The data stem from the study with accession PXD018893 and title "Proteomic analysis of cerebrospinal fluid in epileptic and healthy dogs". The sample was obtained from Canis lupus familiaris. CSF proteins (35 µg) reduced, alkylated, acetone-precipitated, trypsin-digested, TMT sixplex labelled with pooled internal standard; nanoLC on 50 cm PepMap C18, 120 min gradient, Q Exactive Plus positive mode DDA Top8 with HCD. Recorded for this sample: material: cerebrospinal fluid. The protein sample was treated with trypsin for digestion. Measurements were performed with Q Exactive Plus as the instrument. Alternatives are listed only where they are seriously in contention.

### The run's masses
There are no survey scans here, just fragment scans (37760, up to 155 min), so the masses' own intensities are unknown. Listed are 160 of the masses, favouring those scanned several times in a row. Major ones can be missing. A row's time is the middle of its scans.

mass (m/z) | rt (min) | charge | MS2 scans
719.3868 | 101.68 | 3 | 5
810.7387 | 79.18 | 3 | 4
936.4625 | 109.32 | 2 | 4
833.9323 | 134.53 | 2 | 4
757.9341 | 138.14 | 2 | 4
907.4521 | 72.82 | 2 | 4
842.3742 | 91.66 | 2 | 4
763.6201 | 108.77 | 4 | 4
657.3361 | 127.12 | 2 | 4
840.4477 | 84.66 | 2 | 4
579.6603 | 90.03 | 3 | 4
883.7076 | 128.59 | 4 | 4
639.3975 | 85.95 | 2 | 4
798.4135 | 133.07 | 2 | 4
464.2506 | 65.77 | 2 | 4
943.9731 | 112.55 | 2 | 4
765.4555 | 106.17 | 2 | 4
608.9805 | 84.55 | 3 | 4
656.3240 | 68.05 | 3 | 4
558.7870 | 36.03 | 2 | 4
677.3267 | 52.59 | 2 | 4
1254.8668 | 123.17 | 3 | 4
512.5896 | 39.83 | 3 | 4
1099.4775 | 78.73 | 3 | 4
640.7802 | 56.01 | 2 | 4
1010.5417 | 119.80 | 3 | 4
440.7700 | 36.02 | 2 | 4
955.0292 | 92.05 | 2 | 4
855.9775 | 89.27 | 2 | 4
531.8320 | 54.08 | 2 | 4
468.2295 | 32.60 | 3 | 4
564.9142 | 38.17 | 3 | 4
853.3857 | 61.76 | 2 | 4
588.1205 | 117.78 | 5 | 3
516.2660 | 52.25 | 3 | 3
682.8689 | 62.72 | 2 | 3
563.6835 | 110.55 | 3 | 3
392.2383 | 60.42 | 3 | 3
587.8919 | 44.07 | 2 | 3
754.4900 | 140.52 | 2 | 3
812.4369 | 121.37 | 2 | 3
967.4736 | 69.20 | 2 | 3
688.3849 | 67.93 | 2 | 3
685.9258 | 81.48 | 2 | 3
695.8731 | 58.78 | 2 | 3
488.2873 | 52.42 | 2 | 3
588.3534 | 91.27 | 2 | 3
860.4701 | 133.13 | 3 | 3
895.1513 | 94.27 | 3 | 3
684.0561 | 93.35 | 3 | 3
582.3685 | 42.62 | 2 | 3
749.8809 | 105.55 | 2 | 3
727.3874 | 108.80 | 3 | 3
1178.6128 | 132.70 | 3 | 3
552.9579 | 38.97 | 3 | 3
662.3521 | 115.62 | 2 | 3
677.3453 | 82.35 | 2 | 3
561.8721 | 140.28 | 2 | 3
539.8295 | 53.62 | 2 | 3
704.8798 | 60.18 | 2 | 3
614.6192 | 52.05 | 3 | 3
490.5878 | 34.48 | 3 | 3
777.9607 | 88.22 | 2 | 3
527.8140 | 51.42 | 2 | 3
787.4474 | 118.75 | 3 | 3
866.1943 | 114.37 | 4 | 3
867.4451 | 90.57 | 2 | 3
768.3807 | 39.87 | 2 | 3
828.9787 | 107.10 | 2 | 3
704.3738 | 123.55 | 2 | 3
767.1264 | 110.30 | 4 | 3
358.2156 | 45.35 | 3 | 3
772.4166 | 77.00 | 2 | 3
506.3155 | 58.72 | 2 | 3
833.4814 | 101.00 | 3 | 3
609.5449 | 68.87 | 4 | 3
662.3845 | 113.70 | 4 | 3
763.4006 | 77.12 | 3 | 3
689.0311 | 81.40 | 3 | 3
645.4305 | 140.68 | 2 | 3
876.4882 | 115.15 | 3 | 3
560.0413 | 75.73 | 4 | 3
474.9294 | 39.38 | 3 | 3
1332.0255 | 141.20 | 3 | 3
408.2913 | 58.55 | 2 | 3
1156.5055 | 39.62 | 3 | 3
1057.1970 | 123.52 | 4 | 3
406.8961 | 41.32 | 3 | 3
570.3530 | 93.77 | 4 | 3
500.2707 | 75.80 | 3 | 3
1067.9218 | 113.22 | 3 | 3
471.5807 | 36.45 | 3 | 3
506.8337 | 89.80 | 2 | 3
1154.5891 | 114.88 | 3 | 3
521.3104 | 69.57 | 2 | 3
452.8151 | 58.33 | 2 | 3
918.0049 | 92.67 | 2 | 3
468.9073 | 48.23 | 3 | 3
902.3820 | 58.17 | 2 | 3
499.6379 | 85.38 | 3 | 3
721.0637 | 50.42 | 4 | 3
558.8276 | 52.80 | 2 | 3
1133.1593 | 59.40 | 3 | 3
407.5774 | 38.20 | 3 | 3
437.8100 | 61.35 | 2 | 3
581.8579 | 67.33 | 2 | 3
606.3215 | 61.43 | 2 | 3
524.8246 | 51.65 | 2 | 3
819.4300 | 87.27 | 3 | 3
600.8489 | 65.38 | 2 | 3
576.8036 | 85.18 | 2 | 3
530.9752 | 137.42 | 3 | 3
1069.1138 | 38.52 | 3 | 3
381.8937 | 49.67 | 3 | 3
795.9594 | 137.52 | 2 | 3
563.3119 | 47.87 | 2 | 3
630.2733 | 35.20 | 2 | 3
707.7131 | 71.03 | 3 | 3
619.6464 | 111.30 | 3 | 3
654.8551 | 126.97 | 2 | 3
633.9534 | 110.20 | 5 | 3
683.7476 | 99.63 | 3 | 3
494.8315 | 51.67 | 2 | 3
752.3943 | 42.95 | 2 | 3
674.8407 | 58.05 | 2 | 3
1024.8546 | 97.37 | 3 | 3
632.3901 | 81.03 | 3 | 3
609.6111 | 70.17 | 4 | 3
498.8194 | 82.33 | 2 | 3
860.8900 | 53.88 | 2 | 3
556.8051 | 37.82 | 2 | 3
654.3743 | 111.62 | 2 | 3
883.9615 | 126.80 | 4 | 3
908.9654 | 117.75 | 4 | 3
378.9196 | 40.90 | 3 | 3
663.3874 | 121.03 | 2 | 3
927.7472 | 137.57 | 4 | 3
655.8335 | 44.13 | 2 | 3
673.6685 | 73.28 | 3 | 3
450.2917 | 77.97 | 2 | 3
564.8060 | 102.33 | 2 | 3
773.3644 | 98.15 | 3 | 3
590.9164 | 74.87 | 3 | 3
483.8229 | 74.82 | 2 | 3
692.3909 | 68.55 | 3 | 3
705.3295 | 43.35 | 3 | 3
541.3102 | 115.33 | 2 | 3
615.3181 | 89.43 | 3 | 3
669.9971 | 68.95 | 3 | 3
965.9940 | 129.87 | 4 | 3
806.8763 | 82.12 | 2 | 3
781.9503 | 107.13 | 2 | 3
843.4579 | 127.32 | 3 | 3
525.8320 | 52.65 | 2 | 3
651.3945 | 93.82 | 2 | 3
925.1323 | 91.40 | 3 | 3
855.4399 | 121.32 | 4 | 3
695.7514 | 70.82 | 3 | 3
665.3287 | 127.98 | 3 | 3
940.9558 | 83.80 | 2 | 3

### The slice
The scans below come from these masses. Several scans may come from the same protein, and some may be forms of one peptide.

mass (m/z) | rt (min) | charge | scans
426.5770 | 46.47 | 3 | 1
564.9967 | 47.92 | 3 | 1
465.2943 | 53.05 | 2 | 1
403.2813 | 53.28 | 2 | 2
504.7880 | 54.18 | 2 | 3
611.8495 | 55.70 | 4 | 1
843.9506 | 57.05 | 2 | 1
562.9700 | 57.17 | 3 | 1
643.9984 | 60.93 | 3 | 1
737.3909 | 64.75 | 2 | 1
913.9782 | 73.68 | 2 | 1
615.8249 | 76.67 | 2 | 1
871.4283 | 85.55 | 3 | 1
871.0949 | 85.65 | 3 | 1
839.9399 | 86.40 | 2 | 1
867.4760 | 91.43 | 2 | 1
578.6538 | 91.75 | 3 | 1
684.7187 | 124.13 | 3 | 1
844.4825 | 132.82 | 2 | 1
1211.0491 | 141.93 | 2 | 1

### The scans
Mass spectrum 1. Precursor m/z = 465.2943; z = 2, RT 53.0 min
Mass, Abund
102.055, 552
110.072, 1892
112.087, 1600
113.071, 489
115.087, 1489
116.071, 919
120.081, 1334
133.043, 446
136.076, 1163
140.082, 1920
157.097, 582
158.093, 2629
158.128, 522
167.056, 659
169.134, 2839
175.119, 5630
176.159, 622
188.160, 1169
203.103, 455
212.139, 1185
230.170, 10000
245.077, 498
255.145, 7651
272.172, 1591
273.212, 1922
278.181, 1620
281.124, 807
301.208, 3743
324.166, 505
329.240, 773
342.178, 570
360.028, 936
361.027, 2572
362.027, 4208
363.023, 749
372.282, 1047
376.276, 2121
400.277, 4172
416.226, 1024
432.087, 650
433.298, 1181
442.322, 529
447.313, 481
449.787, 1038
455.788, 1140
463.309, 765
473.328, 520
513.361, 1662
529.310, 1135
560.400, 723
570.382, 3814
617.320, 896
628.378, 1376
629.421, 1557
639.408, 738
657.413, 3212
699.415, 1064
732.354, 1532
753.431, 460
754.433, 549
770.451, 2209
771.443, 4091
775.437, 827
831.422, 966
Peak assignments: 175.119 [y1]; 272.172 [y2]; 416.226 [y4]; 529.310 [y5]; 628.378 [y6]; 301.208 [b1]; 400.277 [b2]; 513.361 [b3]; 570.382 [b4]; 657.413 [b5]; 158.093 [y1-NH3]; 255.145 [y2-NH3]; 342.178 [y3-NH3]; 639.408 [b5-H2O]; 273.212 [a1]; 372.282 [a2]; 629.421 [a5]; 455.788 [parent-H2O(2+)]; 112.087 [imm(R-NH3)]; 230.170 [intact tag]
Best hit: (+229.16)-AVLGSPR via the M+1 peak
Posterior probability: 99%
Not ruled out: none
Protein: Brevican core protein (BCAN, A0A8C0T5U2)

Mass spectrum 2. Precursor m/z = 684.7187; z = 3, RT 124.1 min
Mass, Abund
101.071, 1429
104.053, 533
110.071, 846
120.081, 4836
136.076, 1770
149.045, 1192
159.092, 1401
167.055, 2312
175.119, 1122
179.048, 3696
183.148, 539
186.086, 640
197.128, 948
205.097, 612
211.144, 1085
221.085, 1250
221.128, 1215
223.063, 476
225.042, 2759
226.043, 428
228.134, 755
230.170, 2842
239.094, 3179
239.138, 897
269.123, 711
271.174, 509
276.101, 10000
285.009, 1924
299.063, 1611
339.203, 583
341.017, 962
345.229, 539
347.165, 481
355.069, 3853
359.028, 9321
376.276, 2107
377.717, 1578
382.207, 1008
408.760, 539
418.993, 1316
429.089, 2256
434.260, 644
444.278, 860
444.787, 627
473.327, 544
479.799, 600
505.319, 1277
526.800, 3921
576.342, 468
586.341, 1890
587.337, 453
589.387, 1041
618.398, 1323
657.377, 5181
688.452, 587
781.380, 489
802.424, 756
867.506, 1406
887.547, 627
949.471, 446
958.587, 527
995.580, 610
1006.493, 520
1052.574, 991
Peak assignments: 179.048 [y1]; 276.101 [y2]; 586.341 [b4]; 657.377 [b5]; 867.506 [b7]; 995.580 [b8]; 1052.574 [b9]; 186.086 [int(GGA)]; 228.134 [int(LGG)]; 339.203 [int(PLQ)]; 101.071 [imm(Q)]; 230.170 [intact tag]
Best hit: (+229.16)-IAGDAPLQGVLGGALTIPC(+57.02)
Posterior probability: 90%
Not ruled out: none
Protein: Brevican core protein (BCAN, A0A8C0T5U2)

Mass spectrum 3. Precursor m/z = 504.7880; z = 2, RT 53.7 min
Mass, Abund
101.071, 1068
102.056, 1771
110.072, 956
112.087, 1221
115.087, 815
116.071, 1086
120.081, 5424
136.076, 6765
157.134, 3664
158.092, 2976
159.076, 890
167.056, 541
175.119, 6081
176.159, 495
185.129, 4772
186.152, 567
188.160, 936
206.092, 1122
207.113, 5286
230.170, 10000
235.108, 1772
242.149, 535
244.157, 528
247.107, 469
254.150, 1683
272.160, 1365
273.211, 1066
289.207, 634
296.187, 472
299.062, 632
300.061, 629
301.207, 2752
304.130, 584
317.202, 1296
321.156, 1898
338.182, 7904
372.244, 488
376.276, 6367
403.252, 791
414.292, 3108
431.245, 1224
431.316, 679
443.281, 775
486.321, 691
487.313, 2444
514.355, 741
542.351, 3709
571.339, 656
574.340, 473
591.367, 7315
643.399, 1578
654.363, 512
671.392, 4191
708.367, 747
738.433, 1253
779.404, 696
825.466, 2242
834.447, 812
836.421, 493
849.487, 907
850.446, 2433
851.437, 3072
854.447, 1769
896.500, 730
Peak assignments: 175.119 [y1]; 338.182 [y2]; 708.367 [y6]; 301.207 [b1]; 372.244 [b2]; 443.281 [b3]; 671.392 [b5]; 158.092 [y1-NH3]; 321.156 [y2-NH3]; 273.211 [a1]; 643.399 [a5]; 112.087 [imm(R-NH3)]; 136.076 [imm(Y)]; 230.170 [intact tag]
Best hit: (+229.16)-AAAIDYR
Posterior probability: 95%
Not ruled out: none
Protein: Adhesion G protein-coupled receptor L1 (ADGRL1, A0A8C0T3E7)

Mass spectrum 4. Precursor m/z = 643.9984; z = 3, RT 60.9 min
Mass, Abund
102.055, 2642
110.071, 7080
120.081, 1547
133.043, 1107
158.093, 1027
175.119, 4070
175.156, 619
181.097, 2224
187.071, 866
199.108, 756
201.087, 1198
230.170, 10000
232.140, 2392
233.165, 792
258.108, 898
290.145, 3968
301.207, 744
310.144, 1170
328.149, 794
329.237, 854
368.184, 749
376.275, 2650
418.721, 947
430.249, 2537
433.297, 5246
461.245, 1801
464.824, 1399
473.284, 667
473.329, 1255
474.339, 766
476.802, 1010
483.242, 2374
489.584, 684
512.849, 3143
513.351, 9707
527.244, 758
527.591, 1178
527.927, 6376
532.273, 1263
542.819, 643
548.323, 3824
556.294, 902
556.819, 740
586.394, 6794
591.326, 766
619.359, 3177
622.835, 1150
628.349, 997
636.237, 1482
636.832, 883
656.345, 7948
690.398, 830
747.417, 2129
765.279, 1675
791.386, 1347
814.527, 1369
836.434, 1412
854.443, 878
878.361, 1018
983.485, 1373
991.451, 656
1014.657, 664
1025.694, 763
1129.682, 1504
Peak assignments: 376.275 [y1]; 433.297 [y2]; 548.323 [y3]; 619.359 [y4]; 690.398 [y5]; 747.417 [y6]; 301.207 [b1]; 430.249 [b2]; 656.345 [b4]; 854.443 [b6]; 983.485 [b7]; 836.434 [b6-H2O]; 628.349 [a4]; 258.108 [int(AEG)]; 328.149 [int(EPT)]; 102.055 [imm(E)]; 230.170 [intact tag]
Best hit: (+229.16)-AEPEPTEAEGAADGK(+229.16)
Posterior probability: 99%
Not ruled out: none
Protein: Brain abundant membrane attached signal protein 1 (A0A8C0RLN0)
Likely interfering peptide: (+229.16)-VHK(+229.16)EC(+57.02)C(+57.02)HGDLLEC(+57.02)ADDR (4+, m/z 643.81): 175.119 [y1]; 290.145 [y2]; 636.237 [y5]; 765.279 [y6]; 878.361 [y7]; 991.451 [y8]

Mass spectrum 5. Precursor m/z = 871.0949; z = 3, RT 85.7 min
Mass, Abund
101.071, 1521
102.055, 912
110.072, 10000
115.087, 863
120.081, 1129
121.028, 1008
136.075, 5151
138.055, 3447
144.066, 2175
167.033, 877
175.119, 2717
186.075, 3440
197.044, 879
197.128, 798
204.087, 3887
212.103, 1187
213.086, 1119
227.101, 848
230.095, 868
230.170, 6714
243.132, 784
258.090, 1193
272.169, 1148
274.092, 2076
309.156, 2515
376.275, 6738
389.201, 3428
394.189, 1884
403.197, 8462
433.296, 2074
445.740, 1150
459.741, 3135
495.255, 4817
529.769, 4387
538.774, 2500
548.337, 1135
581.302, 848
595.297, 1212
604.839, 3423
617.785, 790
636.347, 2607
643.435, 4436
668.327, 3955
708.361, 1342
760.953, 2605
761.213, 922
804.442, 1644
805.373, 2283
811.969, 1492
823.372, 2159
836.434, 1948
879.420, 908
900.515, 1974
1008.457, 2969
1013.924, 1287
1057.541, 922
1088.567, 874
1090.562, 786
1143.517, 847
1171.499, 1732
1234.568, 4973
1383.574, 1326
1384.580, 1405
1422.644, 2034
Peak assignments: 175.119 [y1]; 636.347 [y5]; 879.420 [y7]; 1008.457 [y8]; 1234.568 [y10]; 617.785 [y10(2+)]; 1422.644 [y12]; 581.302 [b3]; 668.327 [b4]; 805.373 [b5]; 403.197 [b5(2+)]; 459.741 [b6(2+)]; 495.255 [b7(2+)]; 538.774 [b8(2+)]; 394.189 [b5-H2O(2+)]; 529.769 [b8-H2O(2+)]; 227.101 [int(PE)]; 389.201 [int(SIST)]; 101.071 [imm(Q)]; 102.055 [imm(E)]; 110.072 [imm(H)]; 120.081 [imm(F)]; 136.075 [imm(Y)]; 230.170 [intact tag]
Best hit: (+229.16)-MYGSHLASISTPEEQDFINSR
Posterior probability: 99%
Not ruled out: none
Protein: Brevican core protein (BCAN, A0A8C0T5U2)

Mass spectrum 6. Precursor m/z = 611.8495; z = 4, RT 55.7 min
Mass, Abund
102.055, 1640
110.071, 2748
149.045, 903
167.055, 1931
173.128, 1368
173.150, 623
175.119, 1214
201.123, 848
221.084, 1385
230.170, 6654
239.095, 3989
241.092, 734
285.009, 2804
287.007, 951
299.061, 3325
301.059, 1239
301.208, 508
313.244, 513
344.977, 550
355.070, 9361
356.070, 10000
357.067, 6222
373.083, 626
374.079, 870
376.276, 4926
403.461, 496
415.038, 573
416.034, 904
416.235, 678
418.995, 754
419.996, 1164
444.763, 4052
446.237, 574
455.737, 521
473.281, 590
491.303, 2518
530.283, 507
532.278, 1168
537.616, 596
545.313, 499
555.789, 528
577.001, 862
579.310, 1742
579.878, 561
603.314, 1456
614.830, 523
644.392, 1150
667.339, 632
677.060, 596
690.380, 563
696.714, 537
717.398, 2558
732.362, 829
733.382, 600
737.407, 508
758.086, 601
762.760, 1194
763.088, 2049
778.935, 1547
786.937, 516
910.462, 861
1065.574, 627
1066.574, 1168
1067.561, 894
Peak assignments: 376.276 [y1]; 491.303 [y2]; 717.398 [y4]; 644.392 [y8(2+)]; 778.935 [y11(2+)]; 677.060 [y13(3+)]; 301.208 [b1]; 416.235 [b2]; 444.763 [b4(2+)]; 473.281 [b5(2+)]; 579.310 [b7(2+)]; 614.830 [b8(2+)]; 690.380 [b14(3+)]; 603.314 [y3-NH3]; 102.055 [imm(E)]; 230.170 [intact tag]
Best hit: (+229.16)-ADK(+229.16)DGPDAAAK(+229.16)PEDK(+229.16)
Posterior probability: 95%
Not ruled out: none
Protein: Brain abundant membrane attached signal protein 1 (A0A8C0RLN0)

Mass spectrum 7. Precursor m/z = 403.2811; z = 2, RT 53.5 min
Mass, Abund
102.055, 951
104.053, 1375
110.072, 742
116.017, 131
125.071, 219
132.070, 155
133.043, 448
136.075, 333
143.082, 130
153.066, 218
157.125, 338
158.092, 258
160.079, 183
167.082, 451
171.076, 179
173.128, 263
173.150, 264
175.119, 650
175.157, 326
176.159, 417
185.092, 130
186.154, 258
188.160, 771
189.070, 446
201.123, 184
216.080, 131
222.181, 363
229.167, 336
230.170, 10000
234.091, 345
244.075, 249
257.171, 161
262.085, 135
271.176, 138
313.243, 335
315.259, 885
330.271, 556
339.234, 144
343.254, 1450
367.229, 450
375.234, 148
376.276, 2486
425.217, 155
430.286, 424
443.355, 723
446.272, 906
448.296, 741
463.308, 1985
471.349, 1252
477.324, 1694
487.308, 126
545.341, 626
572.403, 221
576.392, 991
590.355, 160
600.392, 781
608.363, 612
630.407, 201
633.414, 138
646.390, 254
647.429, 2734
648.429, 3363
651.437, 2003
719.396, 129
Peak assignments: no assignments
Best hit: unassigned

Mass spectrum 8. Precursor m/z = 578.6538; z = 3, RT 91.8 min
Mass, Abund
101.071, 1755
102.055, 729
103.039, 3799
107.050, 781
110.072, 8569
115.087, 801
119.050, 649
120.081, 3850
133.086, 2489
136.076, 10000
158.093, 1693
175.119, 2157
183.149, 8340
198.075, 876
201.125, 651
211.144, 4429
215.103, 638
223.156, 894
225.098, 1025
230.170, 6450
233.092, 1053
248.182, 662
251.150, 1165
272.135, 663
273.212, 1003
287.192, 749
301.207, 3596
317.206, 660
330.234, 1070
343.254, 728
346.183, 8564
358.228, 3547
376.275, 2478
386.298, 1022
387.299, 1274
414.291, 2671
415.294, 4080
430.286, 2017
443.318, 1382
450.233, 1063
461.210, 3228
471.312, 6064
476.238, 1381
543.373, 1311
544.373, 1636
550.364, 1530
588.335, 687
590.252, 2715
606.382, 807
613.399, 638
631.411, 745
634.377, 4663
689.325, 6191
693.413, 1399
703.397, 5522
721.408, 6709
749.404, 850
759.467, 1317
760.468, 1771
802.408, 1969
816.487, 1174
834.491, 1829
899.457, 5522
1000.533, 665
Peak assignments: 175.119 [y1]; 346.183 [y4]; 461.210 [y5]; 590.252 [y6]; 689.325 [y7]; 802.408 [y8]; 899.457 [y9]; 450.233 [y9(2+)]; 287.192 [b1]; 358.228 [b2]; 471.312 [b3]; 634.377 [b4]; 721.408 [b5]; 834.491 [b6]; 158.093 [y1-NH3]; 272.135 [y3-NH3]; 703.397 [b5-H2O]; 816.487 [b6-H2O]; 330.234 [a2]; 443.318 [a3]; 606.382 [a4]; 693.413 [a5]; 183.149 [int(IP-CO)]; 201.125 [int(SI)]; 211.144 [int(IP)]; 102.055 [imm(E)]; 136.076 [imm(Y)]; 230.170 [intact tag]
Best hit: (+229.16)-GAIYSIPIVEDGGGR via the M+1 peak
Posterior probability: 99%
Not ruled out: none
Protein: Brevican core protein (BCAN, A0A8C0T5U2)

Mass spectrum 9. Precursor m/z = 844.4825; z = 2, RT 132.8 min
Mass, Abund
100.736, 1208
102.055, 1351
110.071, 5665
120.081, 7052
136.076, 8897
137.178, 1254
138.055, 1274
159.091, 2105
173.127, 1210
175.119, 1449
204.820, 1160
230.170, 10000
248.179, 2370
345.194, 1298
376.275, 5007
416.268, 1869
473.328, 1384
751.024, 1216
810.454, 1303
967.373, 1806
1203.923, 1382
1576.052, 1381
Peak assignments: no assignments
Best hit: no confident match

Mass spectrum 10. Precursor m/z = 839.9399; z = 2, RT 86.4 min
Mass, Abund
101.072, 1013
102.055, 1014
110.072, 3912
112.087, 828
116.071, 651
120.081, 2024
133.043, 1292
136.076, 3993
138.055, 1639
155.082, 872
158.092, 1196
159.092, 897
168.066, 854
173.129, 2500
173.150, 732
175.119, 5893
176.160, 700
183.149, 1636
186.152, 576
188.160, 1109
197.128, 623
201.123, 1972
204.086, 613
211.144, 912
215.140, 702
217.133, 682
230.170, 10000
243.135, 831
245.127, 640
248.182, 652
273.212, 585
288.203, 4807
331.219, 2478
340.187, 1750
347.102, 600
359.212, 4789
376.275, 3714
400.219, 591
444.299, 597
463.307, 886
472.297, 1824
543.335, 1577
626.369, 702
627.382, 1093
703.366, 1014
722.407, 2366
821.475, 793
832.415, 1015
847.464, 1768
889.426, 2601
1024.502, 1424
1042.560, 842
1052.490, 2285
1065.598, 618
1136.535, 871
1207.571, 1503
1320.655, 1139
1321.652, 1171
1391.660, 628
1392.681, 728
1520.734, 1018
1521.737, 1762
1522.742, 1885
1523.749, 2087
Peak assignments: 175.119 [y1]; 288.203 [y2]; 627.382 [y5]; 847.464 [y7]; 1136.535 [y9]; 1207.571 [y10]; 1320.655 [y11]; 359.212 [b1]; 472.297 [b2]; 543.335 [b3]; 703.366 [b4]; 832.415 [b5]; 889.426 [b6]; 1052.490 [b7]; 1391.660 [b10]; 158.092 [y1-NH3]; 400.219 [y3-NH3]; 331.219 [a1]; 444.299 [a2]; 1024.502 [a7]; 340.187 [int(PIE)]; 347.102 [int(C(+57.02)EG)]; 102.055 [imm(E)]; 112.087 [imm(R-NH3)]; 133.043 [imm(C(cam))]; 136.076 [imm(Y)]; 230.170 [intact tag]; 1321.652 [y11 iso1]
Best hit: (+229.16)-ELAC(+57.02)EGYPIELR
Posterior probability: 99%
Not ruled out: none
Protein: Adhesion G protein-coupled receptor L1 (ADGRL1, A0A8C0T3E7)

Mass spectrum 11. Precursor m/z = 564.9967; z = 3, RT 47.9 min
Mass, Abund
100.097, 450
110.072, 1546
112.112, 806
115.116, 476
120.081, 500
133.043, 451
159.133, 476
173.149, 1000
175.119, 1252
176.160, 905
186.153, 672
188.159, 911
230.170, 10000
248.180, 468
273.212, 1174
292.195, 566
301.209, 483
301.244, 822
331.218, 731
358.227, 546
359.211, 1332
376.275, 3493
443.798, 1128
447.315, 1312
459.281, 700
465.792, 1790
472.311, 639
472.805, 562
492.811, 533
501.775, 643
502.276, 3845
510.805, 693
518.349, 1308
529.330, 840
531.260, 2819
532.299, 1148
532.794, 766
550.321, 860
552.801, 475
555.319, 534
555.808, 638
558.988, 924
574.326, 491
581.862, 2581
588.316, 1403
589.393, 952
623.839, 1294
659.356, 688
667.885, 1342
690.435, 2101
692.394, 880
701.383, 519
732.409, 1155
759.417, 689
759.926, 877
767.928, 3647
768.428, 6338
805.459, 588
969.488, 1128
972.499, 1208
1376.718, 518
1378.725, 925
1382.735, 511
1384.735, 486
Peak assignments: 376.275 [y1]; 447.315 [y2]; 518.349 [y3]; 589.393 [y4]; 690.435 [y5]; 805.459 [y6]; 581.862 [y7(2+)]; 667.885 [y9(2+)]; 359.211 [b1]; 531.260 [b3]; 502.276 [b5(2+)]; 552.801 [b6(2+)]; 588.316 [b7(2+)]; 623.839 [b8(2+)]; 659.356 [b9(2+)]; 331.218 [a1]; 558.988 [parent-H2O(3+)]; 230.170 [intact tag]
Best hit: (+229.16)-EGDK(+229.16)DTAAAK(+229.16)
Posterior probability: 99%
Not ruled out: none
Protein: Brain abundant membrane attached signal protein 1 (A0A8C0RLN0)

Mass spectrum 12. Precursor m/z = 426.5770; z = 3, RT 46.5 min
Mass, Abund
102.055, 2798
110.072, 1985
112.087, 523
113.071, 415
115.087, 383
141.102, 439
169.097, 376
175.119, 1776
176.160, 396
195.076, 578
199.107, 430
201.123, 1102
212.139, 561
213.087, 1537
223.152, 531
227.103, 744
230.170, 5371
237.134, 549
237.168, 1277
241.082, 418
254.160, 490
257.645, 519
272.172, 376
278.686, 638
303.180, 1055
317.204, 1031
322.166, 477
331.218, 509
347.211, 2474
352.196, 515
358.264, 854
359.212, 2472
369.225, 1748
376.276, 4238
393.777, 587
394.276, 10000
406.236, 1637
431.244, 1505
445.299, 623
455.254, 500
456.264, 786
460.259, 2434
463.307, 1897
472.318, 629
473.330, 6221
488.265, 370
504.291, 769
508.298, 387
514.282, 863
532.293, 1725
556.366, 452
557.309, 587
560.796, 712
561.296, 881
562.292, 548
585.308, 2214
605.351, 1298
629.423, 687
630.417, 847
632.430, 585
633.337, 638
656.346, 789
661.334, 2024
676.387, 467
Peak assignments: 175.119 [y1]; 272.172 [y2]; 369.225 [y3]; 347.211 [y6(2+)]; 460.259 [y8(2+)]; 359.212 [b1]; 456.264 [b2]; 585.308 [b3]; 656.346 [b4]; 455.254 [b6(2+)]; 254.160 [y2-H2O]; 352.196 [y3-NH3]; 508.298 [y4-NH3]; 605.351 [y5-NH3]; 303.180 [y5-NH3(2+)]; 676.387 [y6-NH3]; 331.218 [a1]; 557.309 [a3]; 102.055 [imm(E)]; 112.087 [imm(R-NH3)]; 230.170 [intact tag]
Best hit: (+229.16)-EPEAPRPPR
Posterior probability: 99%
Not ruled out: none
Protein: Brevican core protein (BCAN, A0A8C0T5U2)

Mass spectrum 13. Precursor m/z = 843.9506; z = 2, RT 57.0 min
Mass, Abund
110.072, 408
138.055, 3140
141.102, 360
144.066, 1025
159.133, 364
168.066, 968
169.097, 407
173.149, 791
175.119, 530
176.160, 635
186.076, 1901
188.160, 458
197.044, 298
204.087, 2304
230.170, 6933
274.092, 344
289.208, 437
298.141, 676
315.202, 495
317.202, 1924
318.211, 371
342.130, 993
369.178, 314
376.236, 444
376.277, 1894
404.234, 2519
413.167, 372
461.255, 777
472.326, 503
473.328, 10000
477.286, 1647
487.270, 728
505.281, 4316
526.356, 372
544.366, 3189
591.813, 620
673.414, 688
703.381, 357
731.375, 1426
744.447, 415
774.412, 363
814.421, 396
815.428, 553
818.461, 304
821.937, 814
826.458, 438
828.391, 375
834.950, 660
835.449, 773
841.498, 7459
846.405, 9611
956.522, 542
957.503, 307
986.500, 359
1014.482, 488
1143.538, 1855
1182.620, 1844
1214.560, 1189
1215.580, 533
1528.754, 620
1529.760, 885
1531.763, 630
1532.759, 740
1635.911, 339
Peak assignments: 376.277 [y1]; 473.328 [y2]; 544.366 [y3]; 673.414 [y4]; 744.447 [y5]; 841.498 [y6]; 956.522 [y7]; 1182.620 [y9]; 591.813 [y9(2+)]; 317.202 [b1]; 404.234 [b2]; 505.281 [b3]; 731.375 [b5]; 846.405 [b6]; 1014.482 [b8]; 1143.538 [b9]; 1214.560 [b10]; 526.356 [y3-H2O]; 487.270 [b3-H2O]; 828.391 [b6-H2O]; 289.208 [a1]; 376.236 [a2]; 477.286 [a3]; 703.381 [a5]; 986.500 [a8]; 834.950 [parent-H2O(2+)]; 141.102 [int(PA-CO)]; 169.097 [int(PA)]; 298.141 [int(PAE)]; 342.130 [int(PED)]; 369.178 [int(PAEA)]; 413.167 [int(EDPA)]; 230.170 [intact tag]; 835.449 [parent-H2O(2+) iso1]
Best hit: (+229.16)-SSTPEDPAEAPK(+229.16)
Posterior probability: 99%
Not ruled out: none
Protein: Brevican core protein (BCAN, A0A8C0T5U2)

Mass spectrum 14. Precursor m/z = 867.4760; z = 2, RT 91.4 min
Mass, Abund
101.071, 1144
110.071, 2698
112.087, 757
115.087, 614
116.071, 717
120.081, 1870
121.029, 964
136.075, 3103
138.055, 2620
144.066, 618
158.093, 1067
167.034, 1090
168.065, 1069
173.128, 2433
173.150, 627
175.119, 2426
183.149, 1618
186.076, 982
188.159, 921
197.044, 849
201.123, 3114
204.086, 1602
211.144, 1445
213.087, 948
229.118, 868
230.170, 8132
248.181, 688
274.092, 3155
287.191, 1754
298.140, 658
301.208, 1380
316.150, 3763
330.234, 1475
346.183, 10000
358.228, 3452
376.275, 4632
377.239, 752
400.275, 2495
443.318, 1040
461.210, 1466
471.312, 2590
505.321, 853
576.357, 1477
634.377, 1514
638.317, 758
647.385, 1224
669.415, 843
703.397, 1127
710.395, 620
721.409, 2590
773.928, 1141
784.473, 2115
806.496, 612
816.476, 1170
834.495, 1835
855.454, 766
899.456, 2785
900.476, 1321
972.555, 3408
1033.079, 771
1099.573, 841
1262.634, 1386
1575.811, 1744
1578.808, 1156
Peak assignments: 175.119 [y1]; 346.183 [y4]; 461.210 [y5]; 899.456 [y9]; 1099.573 [y11]; 1262.634 [y12]; 287.191 [b1]; 358.228 [b2]; 471.312 [b3]; 634.377 [b4]; 721.409 [b5]; 834.495 [b6]; 158.093 [y1-NH3]; 703.397 [b5-H2O]; 816.476 [b6-H2O]; 330.234 [a2]; 443.318 [a3]; 806.496 [a6]; 112.087 [imm(R-NH3)]; 136.075 [imm(Y)]; 230.170 [intact tag]
Best hit: (+229.16)-GAIYSIPIVEDGGGR via the M+1 peak
Posterior probability: 99%
Not ruled out: none
Protein: Brevican core protein (BCAN, A0A8C0T5U2)

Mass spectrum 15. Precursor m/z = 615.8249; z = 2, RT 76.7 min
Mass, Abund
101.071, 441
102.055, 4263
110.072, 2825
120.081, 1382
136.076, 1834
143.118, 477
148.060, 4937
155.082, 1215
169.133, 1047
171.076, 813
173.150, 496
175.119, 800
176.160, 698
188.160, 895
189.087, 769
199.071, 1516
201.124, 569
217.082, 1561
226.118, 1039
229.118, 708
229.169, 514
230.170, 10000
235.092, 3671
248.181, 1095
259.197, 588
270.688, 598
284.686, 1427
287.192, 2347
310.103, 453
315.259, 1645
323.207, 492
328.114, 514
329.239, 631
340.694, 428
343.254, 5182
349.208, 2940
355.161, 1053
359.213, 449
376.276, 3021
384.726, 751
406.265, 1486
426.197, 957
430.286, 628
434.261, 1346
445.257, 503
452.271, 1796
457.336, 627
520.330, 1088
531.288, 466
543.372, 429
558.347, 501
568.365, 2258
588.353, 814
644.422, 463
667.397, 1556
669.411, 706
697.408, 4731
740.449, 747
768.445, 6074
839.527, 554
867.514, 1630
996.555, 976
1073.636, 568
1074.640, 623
Peak assignments: 148.060 [y1]; 235.092 [y2]; 343.254 [b1]; 568.365 [b3]; 697.408 [b4]; 768.445 [b5]; 867.514 [b6]; 996.555 [b7]; 217.082 [y2-H2O]; 315.259 [a1]; 669.411 [a4]; 740.449 [a5]; 355.161 [int(PQE)]; 426.197 [int(PQEA)]; 101.071 [imm(Q)]; 102.055 [imm(E)]; 230.170 [intact tag]
Best hit: (+229.16)-LPQEAVESE
Posterior probability: 99%
Not ruled out: none
Protein: Brevican core protein (BCAN, A0A8C0T5U2)

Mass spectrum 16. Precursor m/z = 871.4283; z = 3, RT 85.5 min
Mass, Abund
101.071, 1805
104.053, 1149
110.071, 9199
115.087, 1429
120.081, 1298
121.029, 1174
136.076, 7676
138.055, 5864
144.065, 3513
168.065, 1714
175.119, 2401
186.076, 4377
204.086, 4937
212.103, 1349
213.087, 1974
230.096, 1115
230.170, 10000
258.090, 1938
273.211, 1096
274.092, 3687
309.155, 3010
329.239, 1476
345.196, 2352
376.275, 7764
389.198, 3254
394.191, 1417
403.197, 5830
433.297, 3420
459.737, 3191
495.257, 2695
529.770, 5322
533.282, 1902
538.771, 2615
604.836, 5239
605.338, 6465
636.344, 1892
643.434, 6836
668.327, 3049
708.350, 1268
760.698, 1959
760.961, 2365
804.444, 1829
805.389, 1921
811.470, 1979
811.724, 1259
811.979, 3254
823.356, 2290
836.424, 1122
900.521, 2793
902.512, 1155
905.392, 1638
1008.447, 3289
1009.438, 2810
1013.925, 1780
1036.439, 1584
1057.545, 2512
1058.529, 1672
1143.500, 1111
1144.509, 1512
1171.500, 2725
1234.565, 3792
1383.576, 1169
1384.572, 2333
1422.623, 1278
Peak assignments: 175.119 [y1]; 636.344 [y5]; 1234.565 [y10]; 668.327 [b4]; 805.389 [b5]; 403.197 [b5(2+)]; 459.737 [b6(2+)]; 495.257 [b7(2+)]; 538.771 [b8(2+)]; 394.191 [b5-H2O(2+)]; 1058.529 [b8-H2O]; 529.770 [b8-H2O(2+)]; 101.071 [imm(Q)]; 104.053 [imm(M)]; 110.071 [imm(H)]; 120.081 [imm(F)]; 136.076 [imm(Y)]; 230.170 [intact tag]
Best hit: (+229.16)-MYGSHLASISTPEEQDFINSR via the M+1 peak
Posterior probability: 90%
Not ruled out: none
Protein: Brevican core protein (BCAN, A0A8C0T5U2)

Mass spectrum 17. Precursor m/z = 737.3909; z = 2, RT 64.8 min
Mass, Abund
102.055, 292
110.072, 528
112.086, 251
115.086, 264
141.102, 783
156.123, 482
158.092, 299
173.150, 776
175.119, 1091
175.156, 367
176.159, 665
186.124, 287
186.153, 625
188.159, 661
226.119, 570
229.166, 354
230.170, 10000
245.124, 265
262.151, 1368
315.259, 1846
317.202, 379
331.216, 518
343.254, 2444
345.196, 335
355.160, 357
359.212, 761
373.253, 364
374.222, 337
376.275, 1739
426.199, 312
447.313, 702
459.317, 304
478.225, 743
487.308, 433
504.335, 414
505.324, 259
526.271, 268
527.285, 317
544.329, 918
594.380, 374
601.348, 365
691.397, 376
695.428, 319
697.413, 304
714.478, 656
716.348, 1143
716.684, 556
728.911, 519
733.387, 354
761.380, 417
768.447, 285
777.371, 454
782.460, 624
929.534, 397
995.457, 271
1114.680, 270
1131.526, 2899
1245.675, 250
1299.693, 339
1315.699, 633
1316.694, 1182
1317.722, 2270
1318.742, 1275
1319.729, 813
Compared with scan 15, this peptide measures about 243.13 Da heavier. Recurring here: scan 15's b1, b4 and b5. Shifted by that mass: that scan's y2 to 478.225 (y4 here).
Peak assignments: 175.119 [y1]; 262.151 [y2]; 478.225 [y4]; 777.371 [y7]; 1131.526 [y10]; 343.254 [b1]; 697.413 [b4]; 768.447 [b5]; 158.092 [y1-NH3]; 245.124 [y2-NH3]; 315.259 [a1]; 355.160 [int(PQE)]; 426.199 [int(PQEA)]; 102.055 [imm(E)]; 112.086 [imm(R-NH3)]; 230.170 [intact tag]
Best hit: (+229.16)-LPQEAVESESR
Posterior probability: 99%
Not ruled out: none
Protein: Brevican core protein (BCAN, A0A8C0T5U2)

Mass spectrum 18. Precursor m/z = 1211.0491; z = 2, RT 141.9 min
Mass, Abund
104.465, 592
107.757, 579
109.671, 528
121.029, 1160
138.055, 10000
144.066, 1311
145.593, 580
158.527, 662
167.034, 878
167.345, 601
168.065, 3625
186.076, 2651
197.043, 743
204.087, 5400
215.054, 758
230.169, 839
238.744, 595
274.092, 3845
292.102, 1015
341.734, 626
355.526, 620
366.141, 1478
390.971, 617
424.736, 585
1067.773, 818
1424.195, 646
Peak assignments: no assignments
Best hit: unknown

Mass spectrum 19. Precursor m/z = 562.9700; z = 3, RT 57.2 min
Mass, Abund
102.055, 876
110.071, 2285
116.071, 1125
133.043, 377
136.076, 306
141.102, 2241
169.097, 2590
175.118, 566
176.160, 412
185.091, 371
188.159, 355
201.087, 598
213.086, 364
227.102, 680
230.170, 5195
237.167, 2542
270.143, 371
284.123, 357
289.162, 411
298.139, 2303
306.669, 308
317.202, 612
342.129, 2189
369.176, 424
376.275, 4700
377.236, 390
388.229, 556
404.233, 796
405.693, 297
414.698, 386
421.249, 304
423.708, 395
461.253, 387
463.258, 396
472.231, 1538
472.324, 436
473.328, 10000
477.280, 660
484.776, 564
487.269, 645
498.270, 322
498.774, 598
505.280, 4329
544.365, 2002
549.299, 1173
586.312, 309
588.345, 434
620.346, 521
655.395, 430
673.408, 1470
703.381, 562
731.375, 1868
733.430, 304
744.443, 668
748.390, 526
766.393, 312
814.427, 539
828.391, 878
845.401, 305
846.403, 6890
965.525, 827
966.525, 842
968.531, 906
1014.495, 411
Same neutral mass as scan 13, at another charge and at about the same time. Recurring here: scan 13's b5, b6, b8, y1, y2, y3, y4 and y5.
Peak assignments: 376.275 [y1]; 473.328 [y2]; 237.167 [y2(2+)]; 544.365 [y3]; 673.408 [y4]; 744.443 [y5]; 421.249 [y6(2+)]; 317.202 [b1]; 404.233 [b2]; 505.280 [b3]; 731.375 [b5]; 846.403 [b6]; 1014.495 [b8]; 655.395 [y4-H2O]; 487.269 [b3-H2O]; 828.391 [b6-H2O]; 703.381 [a5]; 141.102 [int(PA-CO)]; 169.097 [int(PA)]; 185.091 [int(DP-CO)]; 201.087 [int(AE)]; 213.086 [int(DP)]; 227.102 [int(PE)]; 284.123 [int(DPA)]; 298.139 [int(PAE)]; 342.129 [int(PED)]; 369.176 [int(PAEA)]; 102.055 [imm(E)]; 230.170 [intact tag]
Best hit: (+229.16)-SSTPEDPAEAPK(+229.16)
Posterior probability: 99%
Not ruled out: none
Protein: Brevican core protein (BCAN, A0A8C0T5U2)
Likely interfering peptide: (+229.16)-NNQIDHIDEK(+229.16) (3+, m/z 561.97): 586.312 [b3]; 620.346 [y3]; 733.430 [y4]; 814.427 [b5]

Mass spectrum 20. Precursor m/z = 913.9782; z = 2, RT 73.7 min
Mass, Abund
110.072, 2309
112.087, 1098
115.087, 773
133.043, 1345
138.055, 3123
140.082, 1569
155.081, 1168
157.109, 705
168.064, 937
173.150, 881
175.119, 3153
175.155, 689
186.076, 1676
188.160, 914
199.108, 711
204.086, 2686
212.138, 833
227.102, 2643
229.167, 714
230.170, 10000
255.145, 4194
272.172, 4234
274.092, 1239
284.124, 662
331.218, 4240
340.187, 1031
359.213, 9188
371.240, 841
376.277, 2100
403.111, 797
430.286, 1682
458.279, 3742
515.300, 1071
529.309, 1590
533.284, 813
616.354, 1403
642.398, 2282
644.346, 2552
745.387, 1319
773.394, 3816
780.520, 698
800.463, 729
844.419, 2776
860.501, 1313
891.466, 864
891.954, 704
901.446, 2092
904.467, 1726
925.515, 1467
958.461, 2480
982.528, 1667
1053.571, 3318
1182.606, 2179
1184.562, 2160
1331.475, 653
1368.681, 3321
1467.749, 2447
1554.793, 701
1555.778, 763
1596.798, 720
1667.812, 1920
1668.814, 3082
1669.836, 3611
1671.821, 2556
Peak assignments: 175.119 [y1]; 272.172 [y2]; 371.240 [y3]; 529.309 [y5]; 642.398 [y6]; 925.515 [y9]; 982.528 [y10]; 1053.571 [y11]; 1182.606 [y12]; 1368.681 [y14]; 1467.749 [y15]; 359.213 [b1]; 458.279 [b2]; 515.300 [b3]; 644.346 [b4]; 773.394 [b5]; 844.419 [b6]; 901.446 [b7]; 958.461 [b8]; 1184.562 [b10]; 1554.793 [b14]; 157.109 [y1-H2O]; 255.145 [y2-NH3]; 331.218 [a1]; 430.286 [a2]; 616.354 [a4]; 904.467 [parent-H2O(2+)]; 155.081 [int(GP)]; 199.108 [int(PE-CO)]; 227.102 [int(PE)]; 284.124 [int(GPE)]; 340.187 [int(PEL)]; 112.087 [imm(R-NH3)]; 230.170 [intact tag]
Best hit: (+229.16)-EVGEEAGGPELTGVPR via the M+1 peak
Posterior probability: 99%
Not ruled out: none
Protein: Brevican core protein (BCAN, A0A8C0T5U2)

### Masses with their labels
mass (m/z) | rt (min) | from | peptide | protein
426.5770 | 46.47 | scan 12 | (+229.16)-EPEAPRPPR | BCAN
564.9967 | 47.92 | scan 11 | (+229.16)-EGDK(+229.16)DTAAAK(+229.16) | Brain abundant membrane attached signal protein 1 (A0A8C0RLN0)
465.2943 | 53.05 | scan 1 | (+229.16)-AVLGSPR via the M+1 peak | BCAN
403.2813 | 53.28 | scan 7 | unknown | -
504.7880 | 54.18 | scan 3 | (+229.16)-AAAIDYR | ADGRL1
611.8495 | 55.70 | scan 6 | (+229.16)-ADK(+229.16)DGPDAAAK(+229.16)PEDK(+229.16) | Brain abundant membrane attached signal protein 1 (A0A8C0RLN0)
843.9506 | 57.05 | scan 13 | (+229.16)-SSTPEDPAEAPK(+229.16) | BCAN
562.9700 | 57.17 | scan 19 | (+229.16)-SSTPEDPAEAPK(+229.16) | BCAN
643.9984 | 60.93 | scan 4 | (+229.16)-AEPEPTEAEGAADGK(+229.16) | Brain abundant membrane attached signal protein 1 (A0A8C0RLN0)
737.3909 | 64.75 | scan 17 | (+229.16)-LPQEAVESESR | BCAN
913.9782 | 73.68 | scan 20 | (+229.16)-EVGEEAGGPELTGVPR via the M+1 peak | BCAN
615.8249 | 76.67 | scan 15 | (+229.16)-LPQEAVESE | BCAN
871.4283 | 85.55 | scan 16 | (+229.16)-MYGSHLASISTPEEQDFINSR via the M+1 peak | BCAN
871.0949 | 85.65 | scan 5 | (+229.16)-MYGSHLASISTPEEQDFINSR | BCAN
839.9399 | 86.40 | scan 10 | (+229.16)-ELAC(+57.02)EGYPIELR | ADGRL1
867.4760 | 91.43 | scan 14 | (+229.16)-GAIYSIPIVEDGGGR via the M+1 peak | BCAN
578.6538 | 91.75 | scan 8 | (+229.16)-GAIYSIPIVEDGGGR via the M+1 peak | BCAN
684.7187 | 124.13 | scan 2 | (+229.16)-IAGDAPLQGVLGGALTIPC(+57.02) | BCAN
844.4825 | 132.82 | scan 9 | unknown | -
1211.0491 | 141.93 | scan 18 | unknown | -

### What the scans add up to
- Scans 1, 2, 5, 8, 12, 13, 14, 15, 16, 17, 19 and 20: 9 peptides of Brevican core protein (BCAN, A0A8C0T5U2). These scans cover residues 47-65, 78-84, 400-437, 533-541, 571-586 and 725-745 of its 923 residues.
- Scans 3 and 10: 2 peptides of Adhesion G protein-coupled receptor L1 (ADGRL1, A0A8C0T3E7). These scans cover residues 233-244 and 1175-1181 of its 1668 residues.
- Scans 4, 6 and 11: 3 peptides of Brain abundant membrane attached signal protein 1 (A0A8C0RLN0). These scans cover residues 293-317 and 323-337 of its 466 residues.